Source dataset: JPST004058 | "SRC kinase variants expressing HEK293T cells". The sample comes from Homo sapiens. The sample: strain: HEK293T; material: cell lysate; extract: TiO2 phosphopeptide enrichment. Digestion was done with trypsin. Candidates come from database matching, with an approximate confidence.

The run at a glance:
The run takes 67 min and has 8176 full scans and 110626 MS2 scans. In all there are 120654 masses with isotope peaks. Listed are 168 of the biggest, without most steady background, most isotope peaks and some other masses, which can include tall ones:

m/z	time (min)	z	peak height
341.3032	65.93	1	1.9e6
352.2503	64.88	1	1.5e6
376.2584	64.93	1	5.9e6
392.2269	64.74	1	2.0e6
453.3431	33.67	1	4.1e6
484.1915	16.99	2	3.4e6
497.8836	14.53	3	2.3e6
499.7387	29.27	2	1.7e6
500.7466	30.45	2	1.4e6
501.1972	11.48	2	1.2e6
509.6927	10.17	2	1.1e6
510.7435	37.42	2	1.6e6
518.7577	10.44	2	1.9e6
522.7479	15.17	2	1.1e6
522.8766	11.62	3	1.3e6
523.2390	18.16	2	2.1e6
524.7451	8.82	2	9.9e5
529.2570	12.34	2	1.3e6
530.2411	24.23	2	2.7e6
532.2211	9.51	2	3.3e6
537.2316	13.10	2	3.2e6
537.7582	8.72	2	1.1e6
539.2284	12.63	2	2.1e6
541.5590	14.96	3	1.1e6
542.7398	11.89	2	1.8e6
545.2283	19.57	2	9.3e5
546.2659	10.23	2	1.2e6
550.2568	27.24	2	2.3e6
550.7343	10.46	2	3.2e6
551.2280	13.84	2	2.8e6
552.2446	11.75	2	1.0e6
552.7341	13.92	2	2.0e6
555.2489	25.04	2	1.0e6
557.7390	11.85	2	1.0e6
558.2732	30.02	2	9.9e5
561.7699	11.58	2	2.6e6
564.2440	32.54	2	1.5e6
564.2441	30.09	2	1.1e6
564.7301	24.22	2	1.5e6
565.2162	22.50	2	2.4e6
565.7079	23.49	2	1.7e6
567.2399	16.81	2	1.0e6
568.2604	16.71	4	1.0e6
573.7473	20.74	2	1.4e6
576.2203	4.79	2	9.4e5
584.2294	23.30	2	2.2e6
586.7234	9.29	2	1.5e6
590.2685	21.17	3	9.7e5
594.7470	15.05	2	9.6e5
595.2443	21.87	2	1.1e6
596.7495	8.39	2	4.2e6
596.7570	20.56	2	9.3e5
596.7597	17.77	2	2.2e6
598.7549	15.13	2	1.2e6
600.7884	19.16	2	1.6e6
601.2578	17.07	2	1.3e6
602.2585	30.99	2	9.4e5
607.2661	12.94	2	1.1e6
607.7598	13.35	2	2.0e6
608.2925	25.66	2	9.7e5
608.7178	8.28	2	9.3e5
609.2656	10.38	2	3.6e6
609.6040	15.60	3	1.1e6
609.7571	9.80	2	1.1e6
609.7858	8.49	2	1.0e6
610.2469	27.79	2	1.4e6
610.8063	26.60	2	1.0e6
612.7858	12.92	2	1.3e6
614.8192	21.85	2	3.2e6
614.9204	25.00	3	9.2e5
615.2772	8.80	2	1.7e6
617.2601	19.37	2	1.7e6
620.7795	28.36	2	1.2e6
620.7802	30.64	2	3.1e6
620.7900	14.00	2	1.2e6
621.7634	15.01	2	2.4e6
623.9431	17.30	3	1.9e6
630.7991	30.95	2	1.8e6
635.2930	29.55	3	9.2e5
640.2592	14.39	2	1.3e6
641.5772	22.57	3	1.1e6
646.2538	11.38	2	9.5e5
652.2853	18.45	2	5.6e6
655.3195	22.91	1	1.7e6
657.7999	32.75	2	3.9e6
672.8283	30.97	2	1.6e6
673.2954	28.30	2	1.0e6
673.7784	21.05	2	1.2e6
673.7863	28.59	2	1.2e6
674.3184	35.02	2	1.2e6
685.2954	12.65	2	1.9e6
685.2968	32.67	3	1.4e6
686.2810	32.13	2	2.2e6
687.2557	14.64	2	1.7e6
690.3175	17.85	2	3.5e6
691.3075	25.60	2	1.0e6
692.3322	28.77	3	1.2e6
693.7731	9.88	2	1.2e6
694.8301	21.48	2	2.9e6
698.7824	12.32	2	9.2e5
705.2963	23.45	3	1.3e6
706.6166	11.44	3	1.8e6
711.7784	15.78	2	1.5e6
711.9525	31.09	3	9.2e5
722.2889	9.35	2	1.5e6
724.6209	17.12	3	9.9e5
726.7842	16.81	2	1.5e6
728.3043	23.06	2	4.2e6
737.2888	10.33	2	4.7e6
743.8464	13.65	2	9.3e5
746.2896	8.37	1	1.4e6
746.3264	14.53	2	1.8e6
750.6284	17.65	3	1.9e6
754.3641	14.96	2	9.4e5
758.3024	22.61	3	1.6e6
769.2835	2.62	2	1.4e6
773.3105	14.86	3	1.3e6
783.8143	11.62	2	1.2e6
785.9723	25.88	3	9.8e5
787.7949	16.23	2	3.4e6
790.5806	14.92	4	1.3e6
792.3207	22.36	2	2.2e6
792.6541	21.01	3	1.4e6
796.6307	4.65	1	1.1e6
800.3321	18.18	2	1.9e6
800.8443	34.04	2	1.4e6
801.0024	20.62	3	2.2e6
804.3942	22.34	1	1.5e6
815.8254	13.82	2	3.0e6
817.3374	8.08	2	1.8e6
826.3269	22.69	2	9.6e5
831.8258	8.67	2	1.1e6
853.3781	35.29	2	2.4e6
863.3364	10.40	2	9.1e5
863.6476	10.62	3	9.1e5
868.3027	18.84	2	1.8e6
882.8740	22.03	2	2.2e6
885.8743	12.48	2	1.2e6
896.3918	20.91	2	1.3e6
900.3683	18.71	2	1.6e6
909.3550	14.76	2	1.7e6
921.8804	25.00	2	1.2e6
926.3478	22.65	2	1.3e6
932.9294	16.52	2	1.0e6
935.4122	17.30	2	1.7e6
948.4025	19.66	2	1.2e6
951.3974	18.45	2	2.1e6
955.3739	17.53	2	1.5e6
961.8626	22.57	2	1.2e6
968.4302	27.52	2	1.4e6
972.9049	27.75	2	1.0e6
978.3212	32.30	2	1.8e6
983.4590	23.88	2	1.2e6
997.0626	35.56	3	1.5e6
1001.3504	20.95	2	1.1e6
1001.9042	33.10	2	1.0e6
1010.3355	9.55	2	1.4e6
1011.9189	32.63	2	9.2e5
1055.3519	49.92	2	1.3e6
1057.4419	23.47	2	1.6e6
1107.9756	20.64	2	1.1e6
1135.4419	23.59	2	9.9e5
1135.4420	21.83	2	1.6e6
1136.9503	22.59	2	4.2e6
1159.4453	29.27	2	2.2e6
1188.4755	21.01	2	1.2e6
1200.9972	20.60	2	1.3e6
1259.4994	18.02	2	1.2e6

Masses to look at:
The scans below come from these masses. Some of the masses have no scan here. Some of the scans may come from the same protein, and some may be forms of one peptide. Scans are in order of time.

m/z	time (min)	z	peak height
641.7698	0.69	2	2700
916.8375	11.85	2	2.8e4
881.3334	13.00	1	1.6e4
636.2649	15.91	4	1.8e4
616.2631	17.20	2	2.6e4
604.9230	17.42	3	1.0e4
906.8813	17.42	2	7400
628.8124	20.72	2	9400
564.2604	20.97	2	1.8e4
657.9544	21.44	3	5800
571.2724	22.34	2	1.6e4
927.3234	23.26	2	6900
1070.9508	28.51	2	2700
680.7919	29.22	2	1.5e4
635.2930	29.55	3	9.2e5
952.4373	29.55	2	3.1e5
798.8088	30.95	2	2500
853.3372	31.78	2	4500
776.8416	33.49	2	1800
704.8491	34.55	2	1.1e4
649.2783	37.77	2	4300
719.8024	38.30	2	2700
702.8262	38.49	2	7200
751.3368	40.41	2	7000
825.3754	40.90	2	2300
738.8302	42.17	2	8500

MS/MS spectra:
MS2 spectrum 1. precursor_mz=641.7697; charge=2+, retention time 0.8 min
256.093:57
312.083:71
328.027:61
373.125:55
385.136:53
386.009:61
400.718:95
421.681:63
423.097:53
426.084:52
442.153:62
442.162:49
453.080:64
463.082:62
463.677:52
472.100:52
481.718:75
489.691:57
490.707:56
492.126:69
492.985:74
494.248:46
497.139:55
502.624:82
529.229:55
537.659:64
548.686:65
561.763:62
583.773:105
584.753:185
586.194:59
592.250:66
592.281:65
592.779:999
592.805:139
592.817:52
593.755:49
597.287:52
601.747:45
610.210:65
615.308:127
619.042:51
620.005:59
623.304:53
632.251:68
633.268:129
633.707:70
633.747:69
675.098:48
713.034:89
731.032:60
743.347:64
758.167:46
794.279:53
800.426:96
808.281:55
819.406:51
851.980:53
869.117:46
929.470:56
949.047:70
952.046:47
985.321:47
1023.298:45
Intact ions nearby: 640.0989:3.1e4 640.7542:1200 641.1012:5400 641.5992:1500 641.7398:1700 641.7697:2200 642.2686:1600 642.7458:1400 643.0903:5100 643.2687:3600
Fragment matches: 615.308 y6; 800.426 y8 +GK; 400.718 y8 2+; 929.470 y9 +E; 256.093 b3-H3PO4; 385.136 b4-H3PO4; 442.153 b5-H3PO4; 592.779 precursor-H3PO4 2+; 633.268 precursor-NH3 2+
Sequence: S[Phospho]EGEGKPQGEGK
ID confidence: favoured
Source protein: Transcription elongation factor A protein-like 3 (TCEAL3, Q969E4) (or a close relative), if the peptide is right

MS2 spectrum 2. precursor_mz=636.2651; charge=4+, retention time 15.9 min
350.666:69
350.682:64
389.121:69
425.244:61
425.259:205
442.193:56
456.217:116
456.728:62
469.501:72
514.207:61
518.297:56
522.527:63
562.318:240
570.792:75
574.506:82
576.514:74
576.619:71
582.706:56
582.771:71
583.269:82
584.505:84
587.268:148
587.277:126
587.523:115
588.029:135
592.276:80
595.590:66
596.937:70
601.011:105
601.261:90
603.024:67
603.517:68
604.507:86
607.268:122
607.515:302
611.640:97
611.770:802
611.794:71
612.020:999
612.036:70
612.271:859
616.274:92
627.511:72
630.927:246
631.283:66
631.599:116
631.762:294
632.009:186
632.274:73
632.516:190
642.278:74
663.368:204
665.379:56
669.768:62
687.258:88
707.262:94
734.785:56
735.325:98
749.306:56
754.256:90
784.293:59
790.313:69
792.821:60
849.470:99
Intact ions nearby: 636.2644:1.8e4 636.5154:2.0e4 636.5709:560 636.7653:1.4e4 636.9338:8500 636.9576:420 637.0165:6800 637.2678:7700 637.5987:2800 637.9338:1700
Fragment matches: 425.259 y3 +HIR; 562.318 y4 +H; 663.368 y5 +T; 849.470 y7 +SV; 425.244 y7 2+; 350.666 b5 2+; 754.256 b11 2+; 456.217 b7-H3PO4 2+; 611.770 precursor-H3PO4 4+; 631.762 precursor-H2O 4+; 632.009 precursor-NH3 4+; 612.020 precursor-H3PO4 4+ M+1; 612.271 precursor-H3PO4 4+ M+2
Sequence: ERREEQT[Phospho]DTS[Phospho]DGESVTHHIR
ID confidence: uncertain
Could also be: ERREEQT[Phospho]DT[Phospho]SDGESVTHHIR (outside chance); ERREEQTDT[Phospho]S[Phospho]DGESVTHHIR (outside chance)
Source protein: Guanine nucleotide-binding protein-like 1 (GNL1, P36915)

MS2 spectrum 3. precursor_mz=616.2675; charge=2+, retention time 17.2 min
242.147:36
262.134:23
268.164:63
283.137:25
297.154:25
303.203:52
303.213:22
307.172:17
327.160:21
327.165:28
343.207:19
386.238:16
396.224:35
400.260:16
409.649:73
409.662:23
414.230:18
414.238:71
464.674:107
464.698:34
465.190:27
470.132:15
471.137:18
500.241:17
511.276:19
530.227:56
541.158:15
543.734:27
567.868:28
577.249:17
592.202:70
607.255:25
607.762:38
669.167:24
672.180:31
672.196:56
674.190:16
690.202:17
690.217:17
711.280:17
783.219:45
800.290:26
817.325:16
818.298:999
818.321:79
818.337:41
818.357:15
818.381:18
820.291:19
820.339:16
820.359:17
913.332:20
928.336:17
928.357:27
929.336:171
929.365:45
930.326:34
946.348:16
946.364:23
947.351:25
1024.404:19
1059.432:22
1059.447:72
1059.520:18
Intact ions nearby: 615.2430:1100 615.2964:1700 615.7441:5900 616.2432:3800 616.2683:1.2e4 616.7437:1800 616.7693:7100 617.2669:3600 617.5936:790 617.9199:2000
Fragment matches: 592.202 y4; 818.298 y6 +PE; 409.649 y6 2+; 946.348 y7 +Q; 1059.447 y8 +L; 530.227 y8 2+; 414.238 b4; 800.290 y6-H2O; 928.336 y7-H2O; 929.336 y7-NH3; 464.674 y7-H2O 2+; 268.164 b3-H2O; 396.224 b4-H2O; 386.238 a4; 607.255 precursor-H2O 2+; 607.762 precursor-NH3 2+; 470.132 internal PEY[Phospho]; 672.196 internal PEY[Phospho]SD
Sequence: ATLQPEY[Phospho]SDK
ID confidence: probable
Source protein: DNA polymerase alpha catalytic subunit (POLA1, P09884)

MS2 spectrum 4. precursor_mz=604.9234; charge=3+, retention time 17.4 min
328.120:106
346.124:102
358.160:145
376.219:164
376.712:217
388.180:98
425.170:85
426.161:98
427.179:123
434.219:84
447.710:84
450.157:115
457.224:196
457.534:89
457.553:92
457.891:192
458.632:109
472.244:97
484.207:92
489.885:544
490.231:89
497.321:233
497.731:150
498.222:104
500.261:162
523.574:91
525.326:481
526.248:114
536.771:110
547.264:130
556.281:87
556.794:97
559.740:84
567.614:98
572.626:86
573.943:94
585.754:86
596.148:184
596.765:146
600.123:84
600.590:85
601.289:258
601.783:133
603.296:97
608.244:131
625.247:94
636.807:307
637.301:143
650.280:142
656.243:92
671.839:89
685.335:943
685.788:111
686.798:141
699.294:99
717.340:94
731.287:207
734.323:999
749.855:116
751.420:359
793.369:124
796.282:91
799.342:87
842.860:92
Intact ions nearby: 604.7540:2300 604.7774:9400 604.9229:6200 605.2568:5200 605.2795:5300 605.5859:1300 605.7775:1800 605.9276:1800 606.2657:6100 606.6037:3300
Fragment matches: 585.754 y10 2+; 650.280 y11 2+ +E; 685.788 y12 2+ +A; 734.323 y13 2+ +P; 489.885 y13 3+; 346.124 b3 +ESE; 388.180 y4-H3PO4; 796.282 y7-H2O; 472.244 y9-H3PO4 2+; 536.771 y10-H3PO4 2+; 601.289 y11-H3PO4 2+; 636.807 y12-H3PO4 2+; 685.335 y13-H3PO4 2+; 749.855 y14-H3PO4 2+; 793.369 y15-H3PO4 2+; 328.120 b3-H2O; 425.170 b4-H2O; 625.247 b6-H2O; 358.160 internal EEV; 427.179 internal EPAE; 526.248 internal PAEEV
Sequence: ESEPAEEVKQEADS[Phospho]GK
ID confidence: secure
Source protein: DNA polymerase alpha catalytic subunit (POLA1, P09884)

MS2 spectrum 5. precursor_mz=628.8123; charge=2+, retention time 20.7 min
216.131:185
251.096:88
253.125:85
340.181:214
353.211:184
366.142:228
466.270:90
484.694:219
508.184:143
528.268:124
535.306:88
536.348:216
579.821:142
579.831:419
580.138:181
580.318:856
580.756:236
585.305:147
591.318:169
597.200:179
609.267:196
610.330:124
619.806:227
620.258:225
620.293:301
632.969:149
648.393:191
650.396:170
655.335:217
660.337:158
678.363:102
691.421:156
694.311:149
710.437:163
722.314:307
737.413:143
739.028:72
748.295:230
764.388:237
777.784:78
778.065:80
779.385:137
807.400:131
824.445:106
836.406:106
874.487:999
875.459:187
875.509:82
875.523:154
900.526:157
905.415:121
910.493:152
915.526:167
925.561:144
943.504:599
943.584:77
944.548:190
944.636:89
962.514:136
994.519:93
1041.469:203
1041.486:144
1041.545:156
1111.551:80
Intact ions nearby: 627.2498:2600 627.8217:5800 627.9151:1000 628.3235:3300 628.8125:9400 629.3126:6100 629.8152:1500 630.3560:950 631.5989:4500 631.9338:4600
Fragment matches: 535.306 y5; 648.393 y6 +I; 874.487 y8 +PE; 1041.486 y9 +S[Phospho]; 585.305 y10 2+ +K; 216.131 b2 +SK; 722.314 b6; 943.504 y9-H3PO4; 737.413 b7-H3PO4; 824.445 b8-H3PO4; 905.415 b8-NH3; 579.821 precursor-H3PO4 2+; 619.806 precursor-H2O 2+; 620.293 precursor-NH3 2+
Sequence: SKS[Phospho]PEILSSTK
ID confidence: secure
Source protein: IQ domain-containing protein C (IQCC, Q4KMZ1)

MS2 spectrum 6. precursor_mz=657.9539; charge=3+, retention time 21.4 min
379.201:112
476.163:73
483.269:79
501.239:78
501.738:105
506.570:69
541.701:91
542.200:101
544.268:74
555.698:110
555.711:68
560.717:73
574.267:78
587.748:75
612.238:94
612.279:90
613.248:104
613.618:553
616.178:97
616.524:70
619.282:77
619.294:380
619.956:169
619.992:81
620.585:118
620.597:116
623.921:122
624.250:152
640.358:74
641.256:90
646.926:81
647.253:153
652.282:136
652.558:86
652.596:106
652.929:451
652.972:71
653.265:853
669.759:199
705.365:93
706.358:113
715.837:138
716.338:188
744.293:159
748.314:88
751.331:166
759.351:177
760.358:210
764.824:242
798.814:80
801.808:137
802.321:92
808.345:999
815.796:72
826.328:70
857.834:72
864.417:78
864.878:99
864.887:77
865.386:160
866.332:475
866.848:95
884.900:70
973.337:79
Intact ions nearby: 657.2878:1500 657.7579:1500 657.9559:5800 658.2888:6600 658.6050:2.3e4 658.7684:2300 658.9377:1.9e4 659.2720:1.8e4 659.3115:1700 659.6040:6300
Fragment matches: 705.365 y6; 764.824 y13 2+; 808.345 y14 2+ +S; 864.887 y15 2+ +L; 541.701 b9 2+; 715.837 y13-H3PO4 2+; 759.351 y14-H3PO4 2+; 542.200 b5-NH3; 652.282 precursor-NH3 3+; 716.338 y13-H3PO4 2+ M+1
Sequence: ENLSDERAS[Phospho]GQSC[Carbamidomethyl]TLPK
ID confidence: favoured
Could also be: ENLSDERASGQS[Phospho]C[Carbamidomethyl]TLPK (outside chance)
Source protein: Regulator of nonsense transcripts 3B (UPF3B, Q9BZI7)

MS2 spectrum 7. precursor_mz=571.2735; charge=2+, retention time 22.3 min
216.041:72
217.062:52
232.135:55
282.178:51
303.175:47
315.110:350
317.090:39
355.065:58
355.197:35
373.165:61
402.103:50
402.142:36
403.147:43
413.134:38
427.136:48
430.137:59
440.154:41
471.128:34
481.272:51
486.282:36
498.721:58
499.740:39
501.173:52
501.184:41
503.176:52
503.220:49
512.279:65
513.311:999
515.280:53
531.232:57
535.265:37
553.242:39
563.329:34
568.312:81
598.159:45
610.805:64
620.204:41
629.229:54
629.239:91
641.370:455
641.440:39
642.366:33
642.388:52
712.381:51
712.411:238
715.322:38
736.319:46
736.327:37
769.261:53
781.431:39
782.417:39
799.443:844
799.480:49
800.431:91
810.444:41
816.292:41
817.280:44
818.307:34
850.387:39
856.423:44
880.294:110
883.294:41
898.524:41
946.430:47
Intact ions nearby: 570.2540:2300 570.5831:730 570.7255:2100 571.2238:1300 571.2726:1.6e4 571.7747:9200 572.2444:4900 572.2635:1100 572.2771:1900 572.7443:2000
Fragment matches: 303.175 y3 +AGR; 513.311 y5 +PL; 641.370 y6 +Q; 712.411 y7 +A; 799.443 y8 +S; 898.524 y9 +V; 430.137 b3 +Y[Phospho]VS; 501.173 b4 +A; 629.229 b5 +Q; 781.431 y8-H2O; 782.417 y8-NH3; 216.041 a1; 315.110 a2; 402.142 a3; 282.178 internal PLA
Sequence: Y[Phospho]VSAQPLAGR
ID confidence: secure
Source protein: Gamma-tubulin complex component 2 (TUBGCP2, Q9BSJ2)

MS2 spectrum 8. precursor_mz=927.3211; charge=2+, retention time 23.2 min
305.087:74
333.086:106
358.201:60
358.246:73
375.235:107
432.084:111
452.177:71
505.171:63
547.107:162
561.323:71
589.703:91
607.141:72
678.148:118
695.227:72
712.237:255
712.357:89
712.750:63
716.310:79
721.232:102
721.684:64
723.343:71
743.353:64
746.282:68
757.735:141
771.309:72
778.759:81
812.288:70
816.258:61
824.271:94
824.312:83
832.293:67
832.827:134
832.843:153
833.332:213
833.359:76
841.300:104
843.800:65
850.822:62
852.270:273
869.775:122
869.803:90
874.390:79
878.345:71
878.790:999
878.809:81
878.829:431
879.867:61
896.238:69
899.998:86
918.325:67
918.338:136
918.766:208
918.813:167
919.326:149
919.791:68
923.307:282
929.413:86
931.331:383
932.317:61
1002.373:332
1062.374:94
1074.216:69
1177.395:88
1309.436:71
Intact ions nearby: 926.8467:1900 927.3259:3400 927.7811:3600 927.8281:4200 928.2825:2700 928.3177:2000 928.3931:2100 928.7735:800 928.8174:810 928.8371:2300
Fragment matches: 375.235 y3 +TVR; 771.309 y6 +S[Phospho]DN; 931.331 y7 +C[Carbamidomethyl]; 1002.373 y8 +A; 841.300 y13 2+; 333.086 b3 +GDC[Carbamidomethyl]; 721.232 b6 +VEC[Carbamidomethyl]; 852.270 b7 +M; 923.307 b8 +A; 833.359 y7-H3PO4; 832.293 y13-H2O 2+; 305.087 a3; 824.271 a7; 878.345 precursor-H3PO4 2+; 918.325 precursor-H2O 2+; 918.813 precursor-NH3 2+
Sequence: GDC[Carbamidomethyl]VEC[Carbamidomethyl]MAC[Carbamidomethyl]S[Phospho]DNTVR
ID confidence: favoured
Could also be: GDC[Carbamidomethyl]VEC[Carbamidomethyl]MAC[Carbamidomethyl]SDNT[Phospho]VR (outside chance)
Source protein: Mannose-6-phosphate isomerase (MPI, P34949)

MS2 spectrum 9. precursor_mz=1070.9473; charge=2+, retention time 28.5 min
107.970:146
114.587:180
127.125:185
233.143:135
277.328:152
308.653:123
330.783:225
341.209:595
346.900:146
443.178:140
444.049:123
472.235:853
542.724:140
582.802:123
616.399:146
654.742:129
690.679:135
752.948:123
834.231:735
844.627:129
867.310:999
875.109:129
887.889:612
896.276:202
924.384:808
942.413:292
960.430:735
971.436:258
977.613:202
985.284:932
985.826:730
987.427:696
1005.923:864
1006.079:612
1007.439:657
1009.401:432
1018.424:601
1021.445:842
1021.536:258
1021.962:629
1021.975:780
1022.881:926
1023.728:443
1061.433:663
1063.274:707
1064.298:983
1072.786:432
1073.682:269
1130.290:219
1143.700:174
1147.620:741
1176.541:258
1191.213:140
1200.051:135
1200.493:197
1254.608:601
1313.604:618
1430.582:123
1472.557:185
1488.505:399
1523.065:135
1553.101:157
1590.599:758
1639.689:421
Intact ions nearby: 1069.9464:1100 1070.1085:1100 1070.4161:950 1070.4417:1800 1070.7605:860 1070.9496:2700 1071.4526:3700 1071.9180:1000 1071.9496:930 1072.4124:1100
Fragment matches: 924.384 y7; 1639.689 y13; 987.427 b9; 1200.493 b11-NH3; 1021.962 precursor-H3PO4 2+
Sequence: IEDSGENLETEPLES[Phospho]QDR
ID confidence: uncertain
Source protein: Ribonuclease P protein subunit p38 (RPP38, P78345), if the peptide is right

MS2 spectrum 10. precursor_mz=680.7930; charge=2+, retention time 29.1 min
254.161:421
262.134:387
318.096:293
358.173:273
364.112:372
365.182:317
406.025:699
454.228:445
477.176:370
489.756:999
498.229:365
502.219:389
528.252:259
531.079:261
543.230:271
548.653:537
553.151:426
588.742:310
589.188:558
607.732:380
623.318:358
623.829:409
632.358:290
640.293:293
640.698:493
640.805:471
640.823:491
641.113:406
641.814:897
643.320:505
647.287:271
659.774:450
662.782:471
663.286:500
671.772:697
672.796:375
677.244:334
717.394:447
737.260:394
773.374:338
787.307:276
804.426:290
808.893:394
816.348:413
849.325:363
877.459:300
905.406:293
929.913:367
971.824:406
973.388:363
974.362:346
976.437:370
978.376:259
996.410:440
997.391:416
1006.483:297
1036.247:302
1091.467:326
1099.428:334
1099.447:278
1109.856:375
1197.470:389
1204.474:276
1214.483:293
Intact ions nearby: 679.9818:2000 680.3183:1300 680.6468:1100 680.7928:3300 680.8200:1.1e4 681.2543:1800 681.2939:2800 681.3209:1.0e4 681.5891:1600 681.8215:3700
Fragment matches: 365.182 y3 +MSK; 737.260 y5 +Y[Phospho]E; 1204.474 y9; 254.161 b2 +RP; 996.410 b7; 1214.483 b9 +MS; 607.732 b9 2+; 978.376 b7-H2O
Sequence: RPPWSY[Phospho]EMSK
ID confidence: probable
Source protein: Guanine nucleotide-binding protein-like 1 (GNL1, P36915)

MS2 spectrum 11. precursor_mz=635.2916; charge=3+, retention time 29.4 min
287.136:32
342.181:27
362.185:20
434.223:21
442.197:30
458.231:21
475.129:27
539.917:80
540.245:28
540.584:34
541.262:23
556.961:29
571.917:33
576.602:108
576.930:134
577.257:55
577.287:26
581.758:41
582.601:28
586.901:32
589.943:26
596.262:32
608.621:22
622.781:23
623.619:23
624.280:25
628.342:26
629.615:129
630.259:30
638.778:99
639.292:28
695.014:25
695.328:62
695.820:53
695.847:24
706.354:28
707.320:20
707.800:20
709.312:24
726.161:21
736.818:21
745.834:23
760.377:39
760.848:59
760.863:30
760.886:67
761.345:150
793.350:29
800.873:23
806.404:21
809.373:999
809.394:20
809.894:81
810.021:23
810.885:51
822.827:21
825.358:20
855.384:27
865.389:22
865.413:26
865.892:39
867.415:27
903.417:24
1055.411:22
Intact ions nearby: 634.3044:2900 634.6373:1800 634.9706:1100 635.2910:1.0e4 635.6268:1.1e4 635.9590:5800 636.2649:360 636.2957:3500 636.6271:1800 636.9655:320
Fragment matches: 434.223 y4; 806.404 y7 +TDR; 581.758 y9 2+ +LY[Phospho]; 638.778 y10 2+ +N; 695.328 y11 2+ +I; 760.848 y12 2+ +M; 809.373 y13 2+ +P; 539.917 y13 3+; 582.601 y14 3+ +Q; 287.136 b3 +TGQ; 629.615 precursor-NH3 3+
Sequence: TGQPMINLY[Phospho]TDRETGK
ID confidence: probable
Source protein: RNA-binding protein FUS (FUS, P35637)

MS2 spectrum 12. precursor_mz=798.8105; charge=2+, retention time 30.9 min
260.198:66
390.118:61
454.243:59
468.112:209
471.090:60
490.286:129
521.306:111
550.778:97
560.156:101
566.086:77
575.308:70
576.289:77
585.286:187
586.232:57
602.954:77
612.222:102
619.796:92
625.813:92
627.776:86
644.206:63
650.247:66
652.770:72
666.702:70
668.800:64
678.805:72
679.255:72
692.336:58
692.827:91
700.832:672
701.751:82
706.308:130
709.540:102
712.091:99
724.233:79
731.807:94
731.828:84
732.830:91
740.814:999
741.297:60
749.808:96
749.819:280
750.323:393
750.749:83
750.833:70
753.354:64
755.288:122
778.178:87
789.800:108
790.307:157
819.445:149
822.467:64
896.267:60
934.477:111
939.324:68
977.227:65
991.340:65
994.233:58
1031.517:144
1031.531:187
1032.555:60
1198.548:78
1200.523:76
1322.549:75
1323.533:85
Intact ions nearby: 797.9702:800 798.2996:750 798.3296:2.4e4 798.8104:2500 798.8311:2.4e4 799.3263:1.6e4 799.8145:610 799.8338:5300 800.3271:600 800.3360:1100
Fragment matches: 260.198 y2 +LK; 490.286 y4 +TE; 819.445 y7 +SEI; 934.477 y8 +D; 1031.531 y9 +P; 755.288 y13 2+; 566.086 b5; 778.178 b7 +PD; 994.233 b9 +SE; 550.778 y10-H3PO4 2+; 706.308 y13-H3PO4 2+; 468.112 b5-H3PO4; 896.267 b9-H3PO4; 749.819 precursor-H3PO4 2+; 789.800 precursor-H2O 2+; 790.307 precursor-NH3 2+; 750.323 precursor-H3PO4 2+ M+1
Sequence: SGS[Phospho]SS[Phospho]PDSEITELK
ID confidence: uncertain
Could also be: SGSS[Phospho]S[Phospho]PDSEITELK (outside chance)
Source protein: CTP synthase 1 (CTPS1, P17812)

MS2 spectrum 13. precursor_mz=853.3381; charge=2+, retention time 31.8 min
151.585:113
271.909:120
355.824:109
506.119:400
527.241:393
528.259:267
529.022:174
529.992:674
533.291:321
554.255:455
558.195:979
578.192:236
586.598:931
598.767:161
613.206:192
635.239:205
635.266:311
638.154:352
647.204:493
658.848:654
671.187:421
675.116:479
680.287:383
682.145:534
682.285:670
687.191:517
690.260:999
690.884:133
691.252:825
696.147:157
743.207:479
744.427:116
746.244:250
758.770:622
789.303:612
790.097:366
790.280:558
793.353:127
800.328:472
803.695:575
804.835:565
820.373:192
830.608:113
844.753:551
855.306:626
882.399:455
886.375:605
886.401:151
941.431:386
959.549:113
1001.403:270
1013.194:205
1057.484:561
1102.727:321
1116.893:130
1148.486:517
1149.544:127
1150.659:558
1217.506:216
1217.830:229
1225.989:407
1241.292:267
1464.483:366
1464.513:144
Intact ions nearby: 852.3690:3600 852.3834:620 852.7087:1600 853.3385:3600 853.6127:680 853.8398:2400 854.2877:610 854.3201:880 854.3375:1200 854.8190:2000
Fragment matches: 690.260 y5; 886.375 y7 +PV; 1001.403 y8 +D; 1148.486 y9 +F; 789.303 y12 2+ +VY[Phospho]S; 558.195 b5; 1217.506 y10-H2O
Sequence: GAVY[Phospho]SFDPVGSY[Phospho]QR
ID confidence: favoured
Could also be: GAVYS[Phospho]FDPVGSY[Phospho]QR (outside chance)
Source protein: Proteasome subunit beta type-1 (PSMB1, P20618)

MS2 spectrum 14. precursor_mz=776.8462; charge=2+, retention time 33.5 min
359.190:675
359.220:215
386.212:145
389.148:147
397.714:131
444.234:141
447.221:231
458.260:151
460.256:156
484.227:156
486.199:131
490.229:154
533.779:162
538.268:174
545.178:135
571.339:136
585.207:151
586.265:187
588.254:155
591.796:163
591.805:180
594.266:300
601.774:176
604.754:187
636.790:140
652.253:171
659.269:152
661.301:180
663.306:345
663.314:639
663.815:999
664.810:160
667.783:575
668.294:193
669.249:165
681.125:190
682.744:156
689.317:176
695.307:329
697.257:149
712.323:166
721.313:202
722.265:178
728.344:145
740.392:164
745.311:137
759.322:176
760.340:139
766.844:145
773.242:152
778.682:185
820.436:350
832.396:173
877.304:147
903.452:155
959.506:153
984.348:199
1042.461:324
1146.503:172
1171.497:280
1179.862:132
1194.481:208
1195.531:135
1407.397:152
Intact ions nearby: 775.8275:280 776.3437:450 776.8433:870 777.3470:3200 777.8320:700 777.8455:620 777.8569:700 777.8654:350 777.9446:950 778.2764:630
Fragment matches: 359.190 y3 +PDK; 458.260 y4 +V; 571.339 y5 +I; 1042.461 y8 +NNY[Phospho]; 1171.497 y9 +E; 667.783 y10 2+ +Y; 1194.481 b9; 659.269 y10-NH3 2+; 722.265 b6-NH3; 585.207 internal NNY[Phospho]I
Sequence: AFYENNY[Phospho]IVPDK
ID confidence: secure
Source protein: DNA polymerase alpha catalytic subunit (POLA1, P09884)

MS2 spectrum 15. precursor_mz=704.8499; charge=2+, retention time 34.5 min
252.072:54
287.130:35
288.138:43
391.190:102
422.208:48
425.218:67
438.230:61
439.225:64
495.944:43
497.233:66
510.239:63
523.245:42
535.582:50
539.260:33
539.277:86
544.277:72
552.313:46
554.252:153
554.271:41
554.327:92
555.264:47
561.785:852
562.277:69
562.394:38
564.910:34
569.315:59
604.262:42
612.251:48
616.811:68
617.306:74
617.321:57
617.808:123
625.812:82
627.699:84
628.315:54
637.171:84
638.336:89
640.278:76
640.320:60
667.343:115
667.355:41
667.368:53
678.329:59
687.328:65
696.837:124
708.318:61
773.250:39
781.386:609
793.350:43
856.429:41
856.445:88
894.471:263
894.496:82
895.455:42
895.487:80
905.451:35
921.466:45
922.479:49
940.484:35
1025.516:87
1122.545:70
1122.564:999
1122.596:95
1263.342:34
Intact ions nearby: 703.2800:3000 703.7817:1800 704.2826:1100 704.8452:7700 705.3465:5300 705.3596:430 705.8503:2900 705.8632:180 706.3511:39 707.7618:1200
Fragment matches: 391.190 y3 +TDR; 554.252 y4 +Y; 667.343 y5 +L; 781.386 y6 +N; 894.471 y7 +I; 1025.516 y8 +M; 1122.564 y9 +P; 561.785 y9 2+; 625.812 y10 2+ +Q; 628.315 b6; 439.225 y7-NH3 2+; 616.811 y10-H2O 2+; 617.306 y10-NH3 2+; 569.315 internal PMINL
Sequence: TGQPMINLYTDR
ID confidence: secure
Source protein: RNA-binding protein FUS (FUS, P35637)

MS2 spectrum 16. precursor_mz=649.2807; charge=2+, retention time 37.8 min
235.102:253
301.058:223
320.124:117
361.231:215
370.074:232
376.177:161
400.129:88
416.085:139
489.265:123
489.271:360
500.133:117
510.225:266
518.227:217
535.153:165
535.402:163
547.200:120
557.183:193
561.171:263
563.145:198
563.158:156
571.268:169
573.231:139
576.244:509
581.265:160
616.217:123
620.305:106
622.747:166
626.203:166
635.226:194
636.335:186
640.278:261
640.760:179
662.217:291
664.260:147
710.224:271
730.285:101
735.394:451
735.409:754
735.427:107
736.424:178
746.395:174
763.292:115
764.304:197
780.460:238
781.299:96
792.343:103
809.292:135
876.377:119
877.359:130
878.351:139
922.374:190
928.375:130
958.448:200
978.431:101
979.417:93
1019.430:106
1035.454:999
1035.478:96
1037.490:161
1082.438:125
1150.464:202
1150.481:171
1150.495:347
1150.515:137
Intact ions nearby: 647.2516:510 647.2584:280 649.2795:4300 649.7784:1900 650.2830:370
Fragment matches: 489.265 y4; 636.335 y5 +F; 735.409 y6 +V; 978.431 y7 +Y[Phospho]; 1035.454 y8 +G; 518.227 y8 2+; 1150.481 y9 +D; 320.124 b3 +FDG; 563.158 b4 +Y[Phospho]; 662.217 b5 +V; 809.292 b6 +F; 922.374 b7 +L; 781.299 a6; 640.278 precursor-H2O 2+; 640.760 precursor-NH3 2+; 400.129 internal GY[Phospho]V; 416.085 internal DGY[Phospho]
Sequence: FDGY[Phospho]VFLDNK
ID confidence: secure
Source protein: Regulator of nonsense transcripts 3B (UPF3B, Q9BZI7)

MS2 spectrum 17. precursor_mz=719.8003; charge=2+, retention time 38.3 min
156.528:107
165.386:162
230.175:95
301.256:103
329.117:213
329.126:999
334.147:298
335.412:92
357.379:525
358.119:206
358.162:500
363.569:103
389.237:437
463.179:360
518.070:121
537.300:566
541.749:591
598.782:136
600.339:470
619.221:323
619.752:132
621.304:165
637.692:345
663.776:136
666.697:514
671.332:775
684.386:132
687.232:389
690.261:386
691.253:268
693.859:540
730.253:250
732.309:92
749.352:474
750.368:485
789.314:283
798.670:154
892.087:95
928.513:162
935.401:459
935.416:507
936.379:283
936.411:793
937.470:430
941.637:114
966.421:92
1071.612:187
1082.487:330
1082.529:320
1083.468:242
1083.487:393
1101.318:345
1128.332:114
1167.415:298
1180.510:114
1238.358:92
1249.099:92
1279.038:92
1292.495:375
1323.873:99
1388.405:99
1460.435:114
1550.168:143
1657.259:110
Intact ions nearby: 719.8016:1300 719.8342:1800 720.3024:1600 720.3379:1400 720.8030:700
Fragment matches: 389.237 y3 +LEK; 749.352 y6 +EC[Carbamidomethyl]A; 935.416 y8 +DA; 1082.487 y9 +F; 541.749 y9 2+; 619.221 b4; 690.261 b5 +A; 1292.495 b10; 329.126 a2; 1083.487 y9 M+1
Sequence: Y[Phospho]IFDAEC[Carbamidomethyl]ALEK
ID confidence: secure
Source protein: DNA polymerase alpha catalytic subunit (POLA1, P09884)

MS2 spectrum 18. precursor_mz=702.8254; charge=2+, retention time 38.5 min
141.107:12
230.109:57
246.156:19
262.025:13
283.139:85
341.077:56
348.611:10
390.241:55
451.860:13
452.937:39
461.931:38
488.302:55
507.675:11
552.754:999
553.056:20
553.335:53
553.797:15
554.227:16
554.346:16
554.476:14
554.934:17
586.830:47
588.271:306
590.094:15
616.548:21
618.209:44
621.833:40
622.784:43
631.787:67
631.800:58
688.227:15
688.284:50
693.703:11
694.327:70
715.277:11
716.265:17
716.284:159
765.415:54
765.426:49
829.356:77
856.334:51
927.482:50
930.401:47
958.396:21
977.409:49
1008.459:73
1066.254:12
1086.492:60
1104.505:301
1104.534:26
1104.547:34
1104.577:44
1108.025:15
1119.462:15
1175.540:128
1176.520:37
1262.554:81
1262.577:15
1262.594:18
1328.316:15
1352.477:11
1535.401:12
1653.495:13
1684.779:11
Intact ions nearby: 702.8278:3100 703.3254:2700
Fragment matches: 488.302 y4; 1104.505 y8; 552.754 y8 2+; 1175.540 y9 +A; 588.271 y9 2+; 1262.577 y10 +S; 631.787 y10 2+; 230.109 b3 +AAS; 1086.492 y8-H2O; 622.784 y10-H2O 2+; 283.139 b4-H2O; 716.265 internal PY[Phospho]FEV; 829.356 internal PY[Phospho]FEVL
Sequence: AASAPY[Phospho]FEVLEK
ID confidence: probable
Source protein: Gamma-tubulin complex component 2 (TUBGCP2, Q9BSJ2)

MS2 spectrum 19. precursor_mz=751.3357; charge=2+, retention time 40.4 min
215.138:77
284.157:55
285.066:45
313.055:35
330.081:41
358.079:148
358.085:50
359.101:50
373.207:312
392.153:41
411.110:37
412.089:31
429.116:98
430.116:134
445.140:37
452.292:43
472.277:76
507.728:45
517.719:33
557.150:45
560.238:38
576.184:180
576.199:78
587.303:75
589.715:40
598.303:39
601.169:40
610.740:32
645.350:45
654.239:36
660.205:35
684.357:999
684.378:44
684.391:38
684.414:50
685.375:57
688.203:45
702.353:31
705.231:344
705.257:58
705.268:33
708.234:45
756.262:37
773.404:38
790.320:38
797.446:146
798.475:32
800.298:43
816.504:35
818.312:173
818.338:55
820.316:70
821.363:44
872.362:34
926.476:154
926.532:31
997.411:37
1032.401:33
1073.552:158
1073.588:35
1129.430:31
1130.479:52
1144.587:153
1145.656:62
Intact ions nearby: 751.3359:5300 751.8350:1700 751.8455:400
Fragment matches: 373.207 y3 +PEK; 472.277 y4 +V; 587.303 y5 +D; 684.357 y6 +P; 797.446 y7 +I; 926.476 y8 +E; 1073.552 y9 +F; 1144.587 y10 +A; 358.079 b2 +NY[Phospho]; 429.116 b3 +A; 576.184 b4 +F; 705.231 b5 +E; 818.312 b6 +I; 411.110 b3-H2O; 412.089 b3-NH3; 688.203 b5-NH3; 800.298 b6-H2O; 330.081 a2; 790.320 a6; 702.353 precursor-H3PO4 2+
Sequence: NY[Phospho]AFEIPDVPEK
ID confidence: secure
Source protein: DNA polymerase alpha catalytic subunit (POLA1, P09884)

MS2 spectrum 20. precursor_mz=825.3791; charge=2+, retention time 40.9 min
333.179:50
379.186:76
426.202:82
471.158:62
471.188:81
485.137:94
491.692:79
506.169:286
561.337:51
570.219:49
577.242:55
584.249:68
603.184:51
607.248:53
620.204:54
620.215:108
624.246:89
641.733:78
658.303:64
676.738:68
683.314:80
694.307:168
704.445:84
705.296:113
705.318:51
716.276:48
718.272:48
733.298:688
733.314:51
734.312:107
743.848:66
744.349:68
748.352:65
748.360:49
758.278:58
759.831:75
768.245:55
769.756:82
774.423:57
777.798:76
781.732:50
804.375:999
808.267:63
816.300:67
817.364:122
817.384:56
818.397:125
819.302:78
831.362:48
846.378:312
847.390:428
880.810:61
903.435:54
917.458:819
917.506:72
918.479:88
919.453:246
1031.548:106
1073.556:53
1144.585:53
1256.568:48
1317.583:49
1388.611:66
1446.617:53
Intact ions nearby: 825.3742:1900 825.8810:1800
Fragment matches: 333.179 y3 +EGK; 577.242 y5 +DE; 804.375 y8 +GGL; 917.458 y9 +I; 1144.585 y11 +NI; 694.307 y12 2+ +Y[Phospho]; 743.848 y13 2+ +V; 506.169 b3 +YVY[Phospho]; 620.215 b4 +N; 733.298 b5 +I; 846.378 b6 +I; 1317.583 b11; 1446.617 b12 +E; 603.184 b4-NH3; 716.276 b5-NH3; 584.249 internal Y[Phospho]NII; 744.349 y13 2+ M+1
Sequence: YVY[Phospho]NIIGGLDEEGK
ID confidence: secure
Source protein: Proteasome subunit beta type-1 (PSMB1, P20618)

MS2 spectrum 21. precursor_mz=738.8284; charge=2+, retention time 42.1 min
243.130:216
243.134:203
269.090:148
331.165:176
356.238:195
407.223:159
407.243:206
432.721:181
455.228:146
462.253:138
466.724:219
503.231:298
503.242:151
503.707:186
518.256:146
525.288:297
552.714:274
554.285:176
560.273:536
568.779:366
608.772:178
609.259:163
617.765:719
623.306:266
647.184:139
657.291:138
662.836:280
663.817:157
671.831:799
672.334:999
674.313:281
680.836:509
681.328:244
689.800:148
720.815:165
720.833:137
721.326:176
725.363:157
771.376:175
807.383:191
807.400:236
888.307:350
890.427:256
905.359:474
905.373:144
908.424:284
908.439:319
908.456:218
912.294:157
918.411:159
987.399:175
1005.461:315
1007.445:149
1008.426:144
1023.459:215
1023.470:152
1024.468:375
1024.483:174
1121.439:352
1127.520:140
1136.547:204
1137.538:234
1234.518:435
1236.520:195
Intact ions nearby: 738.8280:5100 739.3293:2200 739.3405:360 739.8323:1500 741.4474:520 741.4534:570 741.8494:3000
Fragment matches: 462.253 y4; 905.359 y7 +S[Phospho]FE; 503.707 y8 2+ +T; 1121.439 y9 +D; 1234.518 y10 +L; 617.765 y10 2+; 674.313 y11 2+ +L; 243.134 b2 +EL; 721.326 y6-NH3; 807.383 y7-H3PO4; 908.439 y8-H3PO4; 1023.459 y9-H3PO4; 552.714 y9-NH3 2+; 1136.547 y10-H3PO4; 568.779 y10-H3PO4 2+; 609.259 y10-NH3 2+; 554.285 b5-H2O
Sequence: ELLDTS[Phospho]FEDLSK
ID confidence: probable
Could also be: ELLDTSFEDLS[Phospho]K (outside chance)
Source protein: Ribonuclease P protein subunit p38 (RPP38, P78345)

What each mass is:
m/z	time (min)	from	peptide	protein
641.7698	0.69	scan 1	S[Phospho]EGEGKPQGEGK (uncertain)	TCEAL3 (or a close relative), if the peptide is right
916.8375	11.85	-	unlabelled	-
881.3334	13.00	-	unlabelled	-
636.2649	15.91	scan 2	ERREEQT[Phospho]DTS[Phospho]DGESVTHHIR (site uncertain)	GNL1
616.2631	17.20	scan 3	ATLQPEY[Phospho]SDK	POLA1
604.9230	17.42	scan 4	ESEPAEEVKQEADS[Phospho]GK	POLA1
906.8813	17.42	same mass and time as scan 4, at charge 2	ESEPAEEVKQEADS[Phospho]GK	POLA1
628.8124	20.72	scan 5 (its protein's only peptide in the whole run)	SKS[Phospho]PEILSSTK	IQCC (rests on one peptide)
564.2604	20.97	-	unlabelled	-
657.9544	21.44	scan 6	ENLSDERAS[Phospho]GQSC[Carbamidomethyl]TLPK (site uncertain)	UPF3B
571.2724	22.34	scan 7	Y[Phospho]VSAQPLAGR	TUBGCP2
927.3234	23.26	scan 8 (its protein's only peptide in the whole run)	GDC[Carbamidomethyl]VEC[Carbamidomethyl]MAC[Carbamidomethyl]S[Phospho]DNTVR (site uncertain)	MPI (rests on one peptide)
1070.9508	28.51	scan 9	IEDSGENLETEPLES[Phospho]QDR (uncertain)	RPP38, if the peptide is right
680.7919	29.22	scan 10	RPPWSY[Phospho]EMSK	GNL1
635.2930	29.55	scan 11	TGQPMINLY[Phospho]TDRETGK	FUS
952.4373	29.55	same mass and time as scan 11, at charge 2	TGQPMINLY[Phospho]TDRETGK	FUS
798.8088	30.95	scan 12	SGS[Phospho]SS[Phospho]PDSEITELK (site uncertain)	CTPS1
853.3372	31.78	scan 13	GAVY[Phospho]SFDPVGSY[Phospho]QR (site uncertain)	PSMB1
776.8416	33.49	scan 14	AFYENNY[Phospho]IVPDK	POLA1
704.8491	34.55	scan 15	TGQPMINLYTDR	FUS
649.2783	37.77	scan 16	FDGY[Phospho]VFLDNK	UPF3B
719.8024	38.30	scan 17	Y[Phospho]IFDAEC[Carbamidomethyl]ALEK	POLA1
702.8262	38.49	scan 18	AASAPY[Phospho]FEVLEK	TUBGCP2
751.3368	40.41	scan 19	NY[Phospho]AFEIPDVPEK	POLA1
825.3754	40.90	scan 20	YVY[Phospho]NIIGGLDEEGK	PSMB1
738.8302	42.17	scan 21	ELLDTS[Phospho]FEDLSK (site uncertain)	RPP38

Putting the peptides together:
- Scans 2 and 10: 2 peptides of Guanine nucleotide-binding protein-like 1 (GNL1, P36915). These scans cover residues 42-61 and 132-141 of its 607 residues.
- Scans 3, 4, 14, 17 and 19: 5 peptides of DNA polymerase alpha catalytic subunit (POLA1, P09884). These scans cover residues 276-291, 438-449, 795-806, 1377-1386 and 1397-1407 of its 1462 residues.
- Scans 6 and 16: 2 peptides of Regulator of nonsense transcripts 3B (UPF3B, Q9BZI7). These scans cover residues 114-123 and 307-323 of its 483 residues.
- Scans 7 and 18: 2 peptides of Gamma-tubulin complex component 2 (TUBGCP2, Q9BSJ2). These scans cover residues 232-241 and 382-393 of its 902 residues.
- Scans 11 and 15: 2 peptides of RNA-binding protein FUS (FUS, P35637). These scans cover residues 317-332 of its 526 residues.
- Scans 13 and 20: 2 peptides of Proteasome subunit beta type-1 (PSMB1, P20618). These scans cover residues 133-160 of its 241 residues.